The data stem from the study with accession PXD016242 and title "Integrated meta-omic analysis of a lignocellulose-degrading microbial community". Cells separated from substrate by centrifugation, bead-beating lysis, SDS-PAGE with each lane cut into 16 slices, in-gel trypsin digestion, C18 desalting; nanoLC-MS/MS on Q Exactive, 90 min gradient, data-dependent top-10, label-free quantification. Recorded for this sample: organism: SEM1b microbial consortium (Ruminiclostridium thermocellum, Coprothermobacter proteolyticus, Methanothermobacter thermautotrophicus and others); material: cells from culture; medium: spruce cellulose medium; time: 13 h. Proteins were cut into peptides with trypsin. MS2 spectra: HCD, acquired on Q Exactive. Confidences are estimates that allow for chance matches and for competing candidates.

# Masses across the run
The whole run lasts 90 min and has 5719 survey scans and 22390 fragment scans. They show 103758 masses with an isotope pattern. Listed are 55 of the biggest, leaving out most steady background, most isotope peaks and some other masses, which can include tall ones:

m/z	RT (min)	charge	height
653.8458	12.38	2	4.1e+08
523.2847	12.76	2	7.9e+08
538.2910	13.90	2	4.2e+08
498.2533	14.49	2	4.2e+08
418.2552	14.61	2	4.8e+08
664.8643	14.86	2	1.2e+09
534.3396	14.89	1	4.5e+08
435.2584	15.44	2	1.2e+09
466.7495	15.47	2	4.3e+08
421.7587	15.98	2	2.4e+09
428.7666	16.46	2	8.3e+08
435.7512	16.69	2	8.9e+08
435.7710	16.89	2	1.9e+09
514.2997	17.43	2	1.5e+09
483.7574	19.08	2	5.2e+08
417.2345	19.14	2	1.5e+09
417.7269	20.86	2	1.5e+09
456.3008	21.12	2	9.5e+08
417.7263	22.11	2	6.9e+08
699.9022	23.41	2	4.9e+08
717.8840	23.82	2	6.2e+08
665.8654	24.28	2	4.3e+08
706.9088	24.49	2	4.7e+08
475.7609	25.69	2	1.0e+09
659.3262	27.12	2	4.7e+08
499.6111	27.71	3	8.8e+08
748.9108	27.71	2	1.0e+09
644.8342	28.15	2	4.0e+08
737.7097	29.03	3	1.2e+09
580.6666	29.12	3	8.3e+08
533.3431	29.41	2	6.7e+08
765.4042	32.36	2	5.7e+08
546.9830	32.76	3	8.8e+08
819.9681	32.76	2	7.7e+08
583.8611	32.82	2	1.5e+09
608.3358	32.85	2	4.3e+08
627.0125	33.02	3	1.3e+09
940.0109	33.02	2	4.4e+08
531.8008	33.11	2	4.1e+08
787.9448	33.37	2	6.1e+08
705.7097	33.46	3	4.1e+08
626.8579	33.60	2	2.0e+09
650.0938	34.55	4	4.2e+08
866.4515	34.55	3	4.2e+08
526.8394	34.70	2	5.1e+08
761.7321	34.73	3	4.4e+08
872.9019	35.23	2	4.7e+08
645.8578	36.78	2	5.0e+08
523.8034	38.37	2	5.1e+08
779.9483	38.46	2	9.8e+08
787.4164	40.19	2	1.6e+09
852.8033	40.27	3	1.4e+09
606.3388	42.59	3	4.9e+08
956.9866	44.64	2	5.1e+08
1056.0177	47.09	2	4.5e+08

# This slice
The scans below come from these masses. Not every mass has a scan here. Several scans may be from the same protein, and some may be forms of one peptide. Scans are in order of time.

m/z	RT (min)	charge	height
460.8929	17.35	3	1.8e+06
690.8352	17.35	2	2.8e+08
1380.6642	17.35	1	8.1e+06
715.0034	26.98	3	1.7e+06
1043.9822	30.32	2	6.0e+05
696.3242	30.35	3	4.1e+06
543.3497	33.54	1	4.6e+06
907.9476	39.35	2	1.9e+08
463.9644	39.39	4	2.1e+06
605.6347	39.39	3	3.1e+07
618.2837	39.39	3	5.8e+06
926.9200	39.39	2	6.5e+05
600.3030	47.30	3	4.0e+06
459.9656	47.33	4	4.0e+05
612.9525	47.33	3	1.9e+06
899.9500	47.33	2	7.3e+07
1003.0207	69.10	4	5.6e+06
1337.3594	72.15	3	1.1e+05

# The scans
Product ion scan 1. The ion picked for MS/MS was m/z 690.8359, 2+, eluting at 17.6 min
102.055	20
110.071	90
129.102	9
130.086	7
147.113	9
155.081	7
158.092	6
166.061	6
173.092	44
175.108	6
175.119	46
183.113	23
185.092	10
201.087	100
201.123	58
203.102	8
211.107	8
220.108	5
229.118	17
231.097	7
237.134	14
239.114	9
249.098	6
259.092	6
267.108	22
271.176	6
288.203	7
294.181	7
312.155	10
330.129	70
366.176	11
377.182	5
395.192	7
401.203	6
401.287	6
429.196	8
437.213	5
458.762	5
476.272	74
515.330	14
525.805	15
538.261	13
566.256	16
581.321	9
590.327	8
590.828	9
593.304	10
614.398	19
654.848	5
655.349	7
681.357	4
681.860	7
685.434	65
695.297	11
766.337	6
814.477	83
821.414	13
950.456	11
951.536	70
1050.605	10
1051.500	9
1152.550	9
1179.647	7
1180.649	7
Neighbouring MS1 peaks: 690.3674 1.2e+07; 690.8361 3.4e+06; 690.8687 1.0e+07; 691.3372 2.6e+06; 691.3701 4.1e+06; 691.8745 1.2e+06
Sequence: EVTTEEVNNAFK
Confidence: confident, 99%
From: Glyceraldehyde-3-phosphate dehydrogenase (gap, B5Y8H9, Coprothermobacter proteolyticus)
Annotated peaks: y1 (147.11), y2 (294.18), y5 (593.30), y7 (821.41), y8 (950.46), y9 (1051.50), y10 (1152.55), b2 (229.12), y1-H2O (129.10), y1-NH3 (130.09), b2-H2O (211.11), b3-H2O (312.16), a1 (102.06), a2 (201.12)
Likely interfering peptide: AEEVHEAVNLLR, 2+, precursor 690.37. Ions: y1 (175.12), b2 (201.09), y2 (288.20), b3 (330.13), y3 (401.29), b4 (429.20), y4 (515.33), b5 (566.26), y5 (614.40), y6 (685.43), b6 (695.30), b7 (766.34), y7 (814.48), y8 (951.54), y9 (1050.61), y10 (1179.65)

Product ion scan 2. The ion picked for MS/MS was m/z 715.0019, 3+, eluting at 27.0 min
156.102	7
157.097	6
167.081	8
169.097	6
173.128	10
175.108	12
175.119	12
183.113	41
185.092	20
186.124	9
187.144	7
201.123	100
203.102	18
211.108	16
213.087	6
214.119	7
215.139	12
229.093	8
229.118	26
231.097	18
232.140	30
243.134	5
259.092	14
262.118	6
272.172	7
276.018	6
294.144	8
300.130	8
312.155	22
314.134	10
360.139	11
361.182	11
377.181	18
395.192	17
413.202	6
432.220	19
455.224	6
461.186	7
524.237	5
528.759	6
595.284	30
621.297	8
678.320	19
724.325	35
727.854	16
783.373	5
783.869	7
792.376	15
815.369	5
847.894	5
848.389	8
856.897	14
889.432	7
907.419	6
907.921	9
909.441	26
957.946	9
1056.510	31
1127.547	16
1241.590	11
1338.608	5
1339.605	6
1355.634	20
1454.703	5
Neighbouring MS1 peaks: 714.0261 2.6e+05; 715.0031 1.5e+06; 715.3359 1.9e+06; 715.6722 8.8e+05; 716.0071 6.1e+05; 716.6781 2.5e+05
Relative to scan 1, the neutral mass is about 762.33 Da heavier. Recurring here: that scan's b2. Moved by the same mass: that scan's y1 to 909.44 (y7 here), y2 to 1056.51 (y8 here), y5 to 1355.63 (y11 here).
Sequence: EVTTEEVNNAFK[+57.0215]EYAEGR
Confidence: fairly confident, 90%
From: Glyceraldehyde-3-phosphate dehydrogenase (gap, B5Y8H9, Coprothermobacter proteolyticus)
Annotated peaks: y1 (175.12), y2 (232.14), y3 (361.18), y4 (432.22), y5 (595.28), y6 (724.33), y7 (909.44), y7^2 (455.22), y8 (1056.51), y8^2 (528.76), y9 (1127.55), y10 (1241.59), y10^2 (621.30), y11 (1355.63), y11^2 (678.32), y12 (1454.70), y12^2 (727.85), y13^2 (792.38), y14^2 (856.90), y15^2 (907.42), y16^2 (957.95), b2 (229.12), y11-NH3 (1338.61), y13-H2O^2 (783.37), y13-NH3^2 (783.87), y14-NH3^2 (848.39), b2-H2O (211.11), b3-H2O (312.16), b4-H2O (413.20), a2 (201.12), internal TT-CO (175.11), internal TT-H2O (185.09), internal VN-CO (186.12), internal TT (203.10), internal TE-H2O (213.09), internal VN (214.12), internal NN (229.09), internal TE (231.10), internal EE (259.09), internal NNA (300.13), internal TEE (360.14), internal TTEE (461.19), y15^2 iso1 (907.92), y11-NH3 iso1 (1339.61)

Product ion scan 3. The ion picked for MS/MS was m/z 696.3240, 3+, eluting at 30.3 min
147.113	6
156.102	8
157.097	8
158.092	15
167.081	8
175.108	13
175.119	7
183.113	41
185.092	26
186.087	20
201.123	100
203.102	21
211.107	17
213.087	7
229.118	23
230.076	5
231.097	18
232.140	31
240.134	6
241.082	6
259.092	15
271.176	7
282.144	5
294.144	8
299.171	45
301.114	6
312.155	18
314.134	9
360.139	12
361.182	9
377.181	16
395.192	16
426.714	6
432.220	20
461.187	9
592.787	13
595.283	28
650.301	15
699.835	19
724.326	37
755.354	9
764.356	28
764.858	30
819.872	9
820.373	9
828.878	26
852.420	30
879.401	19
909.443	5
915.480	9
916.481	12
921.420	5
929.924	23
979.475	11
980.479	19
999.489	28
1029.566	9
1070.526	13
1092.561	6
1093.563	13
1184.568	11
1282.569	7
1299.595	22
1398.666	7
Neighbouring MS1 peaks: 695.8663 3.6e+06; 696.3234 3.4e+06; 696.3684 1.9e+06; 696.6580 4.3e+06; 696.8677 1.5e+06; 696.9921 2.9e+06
Against scan 2, the neutral mass is about 56.03 Da lighter. Recurring here: scan 2's b2, y1, y2, y3, y4, y5 and y6. Shifted by that mass, divided by the ion's charge: scan 2's y11 to 1299.60, y11^2 to 650.30, y12 to 1398.67, y12^2 to 699.84, y13^2 to 764.36.
Sequence: EVTTEEVN[+0.9840]NAFKEYAEGR
Confidence: confident, 98%
From: Glyceraldehyde-3-phosphate dehydrogenase (gap, B5Y8H9, Coprothermobacter proteolyticus)
Annotated peaks: y1 (175.12), y2 (232.14), y3 (361.18), y4 (432.22), y5 (595.28), y6 (724.33), y7 (852.42), y7^2 (426.71), y8 (999.49), y9 (1070.53), y10 (1184.57), y10^2 (592.79), y11 (1299.60), y11^2 (650.30), y12 (1398.67), y12^2 (699.84), y13^2 (764.36), y14^2 (828.88), y15^2 (879.40), y16^2 (929.92), b2 (229.12), y1-NH3 (158.09), y11-NH3 (1282.57), y13-H2O^2 (755.35), y16-NH3^2 (921.42), b2-H2O (211.11), b3-H2O (312.16), a2 (201.12), internal TT-CO (175.11), internal TT-H2O (185.09), internal NA (186.09), internal TT (203.10), internal TE-H2O (213.09), internal N[+0.9840]N (230.08), internal TE (231.10), internal EE-H2O (241.08), internal EE (259.09), internal N[+0.9840]NA (301.11), internal TEE (360.14), internal TTEE (461.19), y13^2 iso1 (764.86)

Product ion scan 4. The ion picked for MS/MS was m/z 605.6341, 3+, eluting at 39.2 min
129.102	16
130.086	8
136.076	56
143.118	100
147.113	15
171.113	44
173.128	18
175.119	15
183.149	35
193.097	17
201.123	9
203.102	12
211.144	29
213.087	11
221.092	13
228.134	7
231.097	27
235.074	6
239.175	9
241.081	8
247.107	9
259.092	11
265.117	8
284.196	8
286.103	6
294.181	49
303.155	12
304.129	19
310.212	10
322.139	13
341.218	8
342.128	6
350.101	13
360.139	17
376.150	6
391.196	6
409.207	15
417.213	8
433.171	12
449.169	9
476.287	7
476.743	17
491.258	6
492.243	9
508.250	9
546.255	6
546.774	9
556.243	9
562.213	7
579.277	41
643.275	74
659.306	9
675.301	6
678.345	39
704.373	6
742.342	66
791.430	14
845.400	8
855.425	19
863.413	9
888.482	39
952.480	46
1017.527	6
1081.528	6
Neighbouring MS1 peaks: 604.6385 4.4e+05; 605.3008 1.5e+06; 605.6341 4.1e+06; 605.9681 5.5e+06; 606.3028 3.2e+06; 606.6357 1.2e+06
Sequence: GILGYTEEPLVSM[+15.9949]DFK
Confidence: confident, 99%
From: Glyceraldehyde-3-phosphate dehydrogenase (gap, B5Y8H9, Coprothermobacter proteolyticus)
Annotated peaks: y1 (147.11), y2 (294.18), y3 (409.21), y4 (556.24), y5 (643.28), y5^2 (322.14), y6 (742.34), y7 (855.43), y8 (952.48), y8^2 (476.74), y9 (1081.53), b2 (171.11), b3 (284.20), b4 (341.22), b8 (863.41), y1-H2O (129.10), y1-NH3 (130.09), y3-H2O (391.20), y4-CH4SO (492.24), y5-CH4SO (579.28), y6-CH4SO (678.35), y7-CH4SO (791.43), y8-CH4SO (888.48), y9-CH4SO (1017.53), b8-H2O (845.40), a2 (143.12), internal PL-CO (183.15), internal GY-CO (193.10), internal TE-CO (203.10), internal PL (211.14), internal TE-H2O (213.09), internal GY (221.09), internal TE (231.10), internal SM[+15.9949] (235.07), internal EE-H2O (241.08), internal YT-H2O (247.11), internal EE (259.09), internal YT (265.12), internal PLV (310.21), internal TEE-H2O (342.13), internal SM[+15.9949]D (350.10), internal TEE (360.14), internal VSM[+15.9949]D (449.17), internal PLVSM[+15.9949]D (659.31), Imm-Y (136.08)

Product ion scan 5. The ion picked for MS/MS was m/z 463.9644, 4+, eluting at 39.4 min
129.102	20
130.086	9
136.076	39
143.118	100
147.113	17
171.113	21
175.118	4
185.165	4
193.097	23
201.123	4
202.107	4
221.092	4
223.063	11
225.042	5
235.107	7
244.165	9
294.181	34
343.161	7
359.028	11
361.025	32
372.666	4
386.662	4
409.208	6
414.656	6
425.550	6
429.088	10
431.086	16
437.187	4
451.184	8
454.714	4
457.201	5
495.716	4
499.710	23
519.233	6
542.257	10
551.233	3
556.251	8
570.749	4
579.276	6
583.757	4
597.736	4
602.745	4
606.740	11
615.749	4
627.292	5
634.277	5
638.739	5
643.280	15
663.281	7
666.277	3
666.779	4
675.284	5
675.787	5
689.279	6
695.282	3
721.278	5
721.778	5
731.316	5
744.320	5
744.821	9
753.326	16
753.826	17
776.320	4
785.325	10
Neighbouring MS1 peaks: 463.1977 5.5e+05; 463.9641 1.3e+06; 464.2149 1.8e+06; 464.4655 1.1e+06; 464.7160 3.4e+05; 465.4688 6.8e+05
Compared with scan 4, this peptide measures about 37.95 Da heavier. Recurring here: scan 4's b2, y1, y2, y3 and y5.
Sequence: GILGYTEEPLVSM[+15.9949]DFK with a calcium ion in place of two protons (+37.947 Da) (unlocalised)
Confidence: fairly confident, 90%
From: Glyceraldehyde-3-phosphate dehydrogenase (gap, B5Y8H9, Coprothermobacter proteolyticus)
Annotated peaks: y1 (147.11), y2 (294.18), y3 (409.21), y5 (643.28), y11^2 (675.28), y13^2 (785.33), b2 (171.11), y1-H2O (129.10), y1-NH3 (130.09), y5-CH4SO (579.28), y10-H2O^2 (615.75), y11-H2O^2 (666.28), y13-CH4SO^2 (753.33), y13-H2O^2 (776.32), a2 (143.12), internal GY-CO (193.10), internal GY (221.09), Imm-Y (136.08), y11-H2O^2 iso1 (666.78), y11^2 iso1 (675.79), y13-CH4SO^2 iso1 (753.83)

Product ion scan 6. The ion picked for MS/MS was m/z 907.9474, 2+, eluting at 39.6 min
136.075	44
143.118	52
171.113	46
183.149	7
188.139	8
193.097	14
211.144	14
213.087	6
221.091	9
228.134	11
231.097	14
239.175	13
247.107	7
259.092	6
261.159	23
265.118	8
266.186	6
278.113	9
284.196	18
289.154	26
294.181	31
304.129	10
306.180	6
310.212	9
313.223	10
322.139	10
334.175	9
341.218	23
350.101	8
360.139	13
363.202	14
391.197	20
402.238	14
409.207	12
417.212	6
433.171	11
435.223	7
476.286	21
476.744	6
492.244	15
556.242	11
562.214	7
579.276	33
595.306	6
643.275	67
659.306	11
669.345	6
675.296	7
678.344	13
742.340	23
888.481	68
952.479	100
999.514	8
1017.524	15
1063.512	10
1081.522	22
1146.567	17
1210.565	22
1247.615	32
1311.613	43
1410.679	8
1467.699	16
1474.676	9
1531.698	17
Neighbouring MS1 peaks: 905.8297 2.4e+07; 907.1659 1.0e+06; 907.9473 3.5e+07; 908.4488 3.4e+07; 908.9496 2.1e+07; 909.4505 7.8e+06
The same neutral mass as scan 4, in a different charge state and at about the same time. Shared peaks include scan 4's y2, y3, y4, y5, y6, y8, y8^2 and y9.
Sequence: GILGYTEEPLVSM[+15.9949]DFK
Confidence: confident, 99%
From: Glyceraldehyde-3-phosphate dehydrogenase (gap, B5Y8H9, Coprothermobacter proteolyticus)
Annotated peaks: y2 (294.18), y3 (409.21), y4 (556.24), y5 (643.28), y6 (742.34), y8 (952.48), y8^2 (476.74), y9 (1081.52), y10 (1210.57), y11 (1311.61), y12 (1474.68), y13 (1531.70), b2 (171.11), b3 (284.20), b4 (341.22), y3-H2O (391.20), y4-CH4SO (492.24), y5-CH4SO (579.28), y6-CH4SO (678.34), y8-CH4SO (888.48), y9-CH4SO (1017.52), y9-H2O (1063.51), y10-CH4SO (1146.57), y11-CH4SO (1247.62), y12-CH4SO (1410.68), y13-CH4SO (1467.70), b3-H2O (266.19), a2 (143.12), a4 (313.22), internal PL-CO (183.15), internal GY-CO (193.10), internal PL (211.14), internal TE-H2O (213.09), internal GY (221.09), internal TE (231.10), internal YT-H2O (247.11), internal EE (259.09), internal YT (265.12), internal GYT-H2O (304.13), internal PLV (310.21), internal GYT (322.14), internal LGY (334.18), internal SM[+15.9949]D (350.10), internal TEE (360.14), internal LGYT (435.22), internal PLVSM[+15.9949]D (659.31), Imm-Y (136.08)

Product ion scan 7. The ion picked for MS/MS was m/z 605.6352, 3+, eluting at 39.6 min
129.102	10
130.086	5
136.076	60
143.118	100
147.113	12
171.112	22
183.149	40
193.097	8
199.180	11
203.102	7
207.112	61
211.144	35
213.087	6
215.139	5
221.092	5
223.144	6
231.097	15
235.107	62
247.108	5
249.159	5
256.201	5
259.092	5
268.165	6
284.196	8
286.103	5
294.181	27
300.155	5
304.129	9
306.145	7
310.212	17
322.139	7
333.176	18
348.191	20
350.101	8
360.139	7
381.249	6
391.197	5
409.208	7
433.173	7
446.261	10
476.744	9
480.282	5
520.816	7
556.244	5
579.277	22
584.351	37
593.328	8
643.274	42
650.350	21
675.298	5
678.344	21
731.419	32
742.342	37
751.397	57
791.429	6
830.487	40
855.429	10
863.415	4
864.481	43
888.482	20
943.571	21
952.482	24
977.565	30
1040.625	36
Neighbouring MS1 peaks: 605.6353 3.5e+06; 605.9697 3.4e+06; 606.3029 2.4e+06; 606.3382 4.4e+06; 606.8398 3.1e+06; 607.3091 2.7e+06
Same precursor as scan 4 and at about the same time. Recurring here: that scan's y3, y4, y5, y5^2, y6, y7, y8 and y8^2.
Sequence: GILGYTEEPLVSM[+15.9949]DFK
Confidence: confident, 99%
From: Glyceraldehyde-3-phosphate dehydrogenase (gap, B5Y8H9, Coprothermobacter proteolyticus)
Annotated peaks: y1 (147.11), y2 (294.18), y3 (409.21), y4 (556.24), y5 (643.27), y5^2 (322.14), y6 (742.34), y7 (855.43), y8 (952.48), y8^2 (476.74), b2 (171.11), b3 (284.20), b8 (863.42), y1-H2O (129.10), y1-NH3 (130.09), y3-H2O (391.20), y5-CH4SO (579.28), y6-CH4SO (678.34), y7-CH4SO (791.43), y8-CH4SO (888.48), a2 (143.12), a3 (256.20), internal PLV (310.21), internal SM[+15.9949]D (350.10), internal TEE (360.14), Imm-Y (136.08)

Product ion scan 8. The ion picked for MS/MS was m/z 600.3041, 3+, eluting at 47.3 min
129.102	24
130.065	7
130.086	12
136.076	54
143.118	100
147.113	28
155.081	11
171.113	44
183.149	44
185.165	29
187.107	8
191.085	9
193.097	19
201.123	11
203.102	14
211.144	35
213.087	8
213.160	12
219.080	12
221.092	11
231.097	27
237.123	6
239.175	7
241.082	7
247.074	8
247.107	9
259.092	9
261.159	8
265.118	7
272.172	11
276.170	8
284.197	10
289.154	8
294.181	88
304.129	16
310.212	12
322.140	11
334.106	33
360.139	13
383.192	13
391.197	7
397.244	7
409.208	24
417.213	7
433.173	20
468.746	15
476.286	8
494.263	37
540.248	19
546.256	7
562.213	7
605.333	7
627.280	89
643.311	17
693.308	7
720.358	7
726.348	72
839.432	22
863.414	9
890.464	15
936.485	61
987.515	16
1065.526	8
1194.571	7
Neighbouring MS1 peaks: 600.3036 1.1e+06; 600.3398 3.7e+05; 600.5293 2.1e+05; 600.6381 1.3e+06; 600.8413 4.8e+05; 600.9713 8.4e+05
Against scan 6, this peptide measures about 15.99 Da lighter. Recurring here: scan 6's b2, b3, y2 and y3. Shifted by that mass, divided by the ion's charge: scan 6's y4 to 540.25, y5 to 627.28, y6 to 726.35, y8 to 936.49, y8^2 to 468.75.
Sequence: GILGYTEEPLVSMDFK
Confidence: confident, 99%
From: Glyceraldehyde-3-phosphate dehydrogenase (gap, B5Y8H9, Coprothermobacter proteolyticus)
Annotated peaks: y1 (147.11), y2 (294.18), y3 (409.21), y4 (540.25), y5 (627.28), y6 (726.35), y7 (839.43), y8 (936.49), y8^2 (468.75), y9 (1065.53), y10 (1194.57), b2 (171.11), b3 (284.20), b6 (605.33), b8 (863.41), y1-H2O (129.10), y1-NH3 (130.09), y2-H2O (276.17), y3-H2O (391.20), a2 (143.12), internal PL-CO (183.15), internal VS (187.11), internal SM-CO (191.09), internal GY-CO (193.10), internal TE-CO (203.10), internal PL (211.14), internal TE-H2O (213.09), internal SM (219.08), internal GY (221.09), internal TE (231.10), internal YT-CO (237.12), internal EE-H2O (241.08), internal MD (247.07), internal YT-H2O (247.11), internal EE (259.09), internal YT (265.12), internal GYT-H2O (304.13), internal GYT (322.14), internal SMD (334.11), internal TEE (360.14), internal PLVS (397.24), internal VSMD (433.17), internal PLVSMD (643.31), Imm-Y (136.08)
Likely interfering peptide: VLPGIDVLMDK, 2+, precursor 600.34. Ions: b2 (213.16), b3 (310.21), y6 (720.36), y8 (890.46), y9 (987.52)

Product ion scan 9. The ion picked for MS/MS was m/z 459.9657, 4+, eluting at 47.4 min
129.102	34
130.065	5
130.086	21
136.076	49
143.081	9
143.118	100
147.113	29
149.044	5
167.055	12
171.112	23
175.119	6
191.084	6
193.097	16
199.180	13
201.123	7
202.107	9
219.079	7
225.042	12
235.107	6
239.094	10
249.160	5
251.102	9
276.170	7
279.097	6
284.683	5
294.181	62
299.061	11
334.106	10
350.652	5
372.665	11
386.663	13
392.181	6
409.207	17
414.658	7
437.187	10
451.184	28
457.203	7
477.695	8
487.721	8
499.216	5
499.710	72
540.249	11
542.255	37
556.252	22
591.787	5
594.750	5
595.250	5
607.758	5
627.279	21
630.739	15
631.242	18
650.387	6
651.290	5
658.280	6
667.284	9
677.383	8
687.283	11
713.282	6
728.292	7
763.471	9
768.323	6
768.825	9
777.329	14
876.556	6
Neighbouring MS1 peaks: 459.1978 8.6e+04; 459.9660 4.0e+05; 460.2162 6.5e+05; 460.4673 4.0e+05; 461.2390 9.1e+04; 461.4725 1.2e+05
Compared with scan 5, this peptide measures about 15.99 Da lighter. The peaks in common include scan 5's b2, y1, y2 and y3. Moved by the same mass, divided by the ion's charge: that scan's y5 to 627.28, y11^2 to 667.28, y13^2 to 777.33.
Sequence: GILGYTEEPLVSMDFK + a calcium ion in place of two protons (+37.947 Da) (site open)
Confidence: fairly confident, 90%
From: Glyceraldehyde-3-phosphate dehydrogenase (gap, B5Y8H9, Coprothermobacter proteolyticus)
Annotated peaks: y1 (147.11), y2 (294.18), y3 (409.21), y4 (540.25), y5 (627.28), y11^2 (667.28), y13^2 (777.33), b2 (171.11), y1-H2O (129.10), y1-NH3 (130.09), y2-H2O (276.17), y3-NH3 (392.18), y10-H2O^2 (607.76), y11-H2O^2 (658.28), y13-H2O^2 (768.32), a2 (143.12), internal SM-CO (191.08), internal SM (219.08), internal SMD (334.11), Imm-Y (136.08), y13-H2O^2 iso1 (768.83)

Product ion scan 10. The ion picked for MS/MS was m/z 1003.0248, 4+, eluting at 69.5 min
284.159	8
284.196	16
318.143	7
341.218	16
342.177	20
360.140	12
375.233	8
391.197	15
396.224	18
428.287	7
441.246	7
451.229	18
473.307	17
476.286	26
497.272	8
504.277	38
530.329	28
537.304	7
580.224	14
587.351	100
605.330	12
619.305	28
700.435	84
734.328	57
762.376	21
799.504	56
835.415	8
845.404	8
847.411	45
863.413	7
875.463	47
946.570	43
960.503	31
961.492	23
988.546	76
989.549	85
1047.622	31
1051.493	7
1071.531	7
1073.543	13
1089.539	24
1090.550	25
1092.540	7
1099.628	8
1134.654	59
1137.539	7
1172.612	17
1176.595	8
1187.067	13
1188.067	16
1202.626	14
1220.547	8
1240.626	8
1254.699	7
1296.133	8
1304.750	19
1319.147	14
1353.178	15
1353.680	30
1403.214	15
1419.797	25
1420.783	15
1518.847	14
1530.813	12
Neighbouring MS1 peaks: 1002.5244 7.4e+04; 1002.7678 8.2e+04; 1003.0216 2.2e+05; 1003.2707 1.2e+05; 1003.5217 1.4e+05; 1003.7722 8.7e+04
Sequence: GILGYTEEPLVSM[+15.9949]DFKGTTFSTVVDGLSTFVIGGNLVK with an M+1 precursor
Confidence: fairly confident, 90%
From: Glyceraldehyde-3-phosphate dehydrogenase (gap, B5Y8H9, Coprothermobacter proteolyticus)
Annotated peaks: y4 (473.31), y5 (530.33), y6 (587.35), y7 (700.44), y8 (799.50), y9 (946.57), y10 (1047.62), y11 (1134.65), y13 (1304.75), y14 (1419.80), y15 (1518.85), b3 (284.20), b4 (341.22), b5 (504.28), b6 (605.33), b8 (863.41), b10 (1073.54), b11 (1172.61), b8-H2O (845.40), b22-H2O^2 (1187.07), a5 (476.29), a8 (835.42), internal IGGN (342.18), internal TEE (360.14), internal DFK (391.20)

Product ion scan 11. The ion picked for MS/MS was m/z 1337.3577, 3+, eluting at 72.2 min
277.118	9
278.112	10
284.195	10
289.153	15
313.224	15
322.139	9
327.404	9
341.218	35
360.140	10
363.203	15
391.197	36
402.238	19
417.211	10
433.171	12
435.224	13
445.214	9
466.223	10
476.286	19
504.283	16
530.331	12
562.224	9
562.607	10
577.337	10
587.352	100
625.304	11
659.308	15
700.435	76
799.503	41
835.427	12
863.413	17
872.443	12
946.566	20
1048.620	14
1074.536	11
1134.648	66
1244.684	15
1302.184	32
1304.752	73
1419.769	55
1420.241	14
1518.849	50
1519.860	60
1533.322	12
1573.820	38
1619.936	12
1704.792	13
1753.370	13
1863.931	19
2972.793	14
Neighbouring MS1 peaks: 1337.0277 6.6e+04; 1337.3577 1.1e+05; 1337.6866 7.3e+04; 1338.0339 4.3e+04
Sequence: GILGYTEEPLVSM[+15.9949]DFKGTTFSTVVDGLSTFVIGGNLVK with an M+2 precursor
Confidence: fairly confident, 85%
From: Glyceraldehyde-3-phosphate dehydrogenase (gap, B5Y8H9, Coprothermobacter proteolyticus)
Annotated peaks: y5 (530.33), y6 (587.35), y7 (700.44), y8 (799.50), y9 (946.57), y11 (1134.65), y13 (1304.75), y14 (1419.77), y15 (1518.85), b3 (284.20), b4 (341.22), b5 (504.28), b8 (863.41), a4 (313.22), a5 (476.29), internal GYT (322.14), internal TEE (360.14), internal DFK (391.20), internal LGYT (435.22), internal PLVSM[+15.9949]D (659.31), y15 iso1 (1519.86)

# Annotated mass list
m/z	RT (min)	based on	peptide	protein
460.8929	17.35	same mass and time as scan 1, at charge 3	EVTTEEVNNAFK	gap
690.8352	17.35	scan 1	EVTTEEVNNAFK	gap
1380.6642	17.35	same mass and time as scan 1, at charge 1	EVTTEEVNNAFK	gap
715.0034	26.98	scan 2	EVTTEEVNNAFK[+57.0215]EYAEGR	gap
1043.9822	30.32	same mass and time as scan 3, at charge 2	EVTTEEVN[+0.9840]NAFKEYAEGR	gap
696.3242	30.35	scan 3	EVTTEEVN[+0.9840]NAFKEYAEGR	gap
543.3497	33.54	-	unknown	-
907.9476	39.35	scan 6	GILGYTEEPLVSM[+15.9949]DFK	gap
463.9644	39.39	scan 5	GILGYTEEPLVSM[+15.9949]DFK with a calcium ion in place of two protons (+37.947 Da); the site is not settled	gap
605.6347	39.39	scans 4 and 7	GILGYTEEPLVSM[+15.9949]DFK	gap
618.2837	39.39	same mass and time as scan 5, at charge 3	GILGYTEEPLVSM[+15.9949]DFK and a calcium ion in place of two protons (+37.947 Da), position not fixed by the fragments	gap
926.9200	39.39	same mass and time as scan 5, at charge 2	GILGYTEEPLVSM[+15.9949]DFK with a calcium ion in place of two protons (+37.947 Da); the site is not settled	gap
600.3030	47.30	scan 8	GILGYTEEPLVSMDFK	gap
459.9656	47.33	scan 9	GILGYTEEPLVSMDFK and a calcium ion in place of two protons (+37.947 Da), position not fixed by the fragments	gap
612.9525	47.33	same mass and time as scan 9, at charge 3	GILGYTEEPLVSMDFK with a calcium ion in place of two protons (+37.947 Da) (unlocalised)	gap
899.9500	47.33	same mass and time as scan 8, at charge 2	GILGYTEEPLVSMDFK	gap
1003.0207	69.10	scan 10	GILGYTEEPLVSM[+15.9949]DFKGTTFSTVVDGLSTFVIGGNLVK with an M+1 precursor	gap
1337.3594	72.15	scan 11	GILGYTEEPLVSM[+15.9949]DFKGTTFSTVVDGLSTFVIGGNLVK with an M+2 precursor	gap

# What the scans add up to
- Scans 1, 2, 3, 4, 5, 6, 7, 8, 9, 10 and 11: 4 peptides of Glyceraldehyde-3-phosphate dehydrogenase (gap, B5Y8H9, Coprothermobacter proteolyticus). These scans cover residues 252-269 and 272-309 of its 336 residues.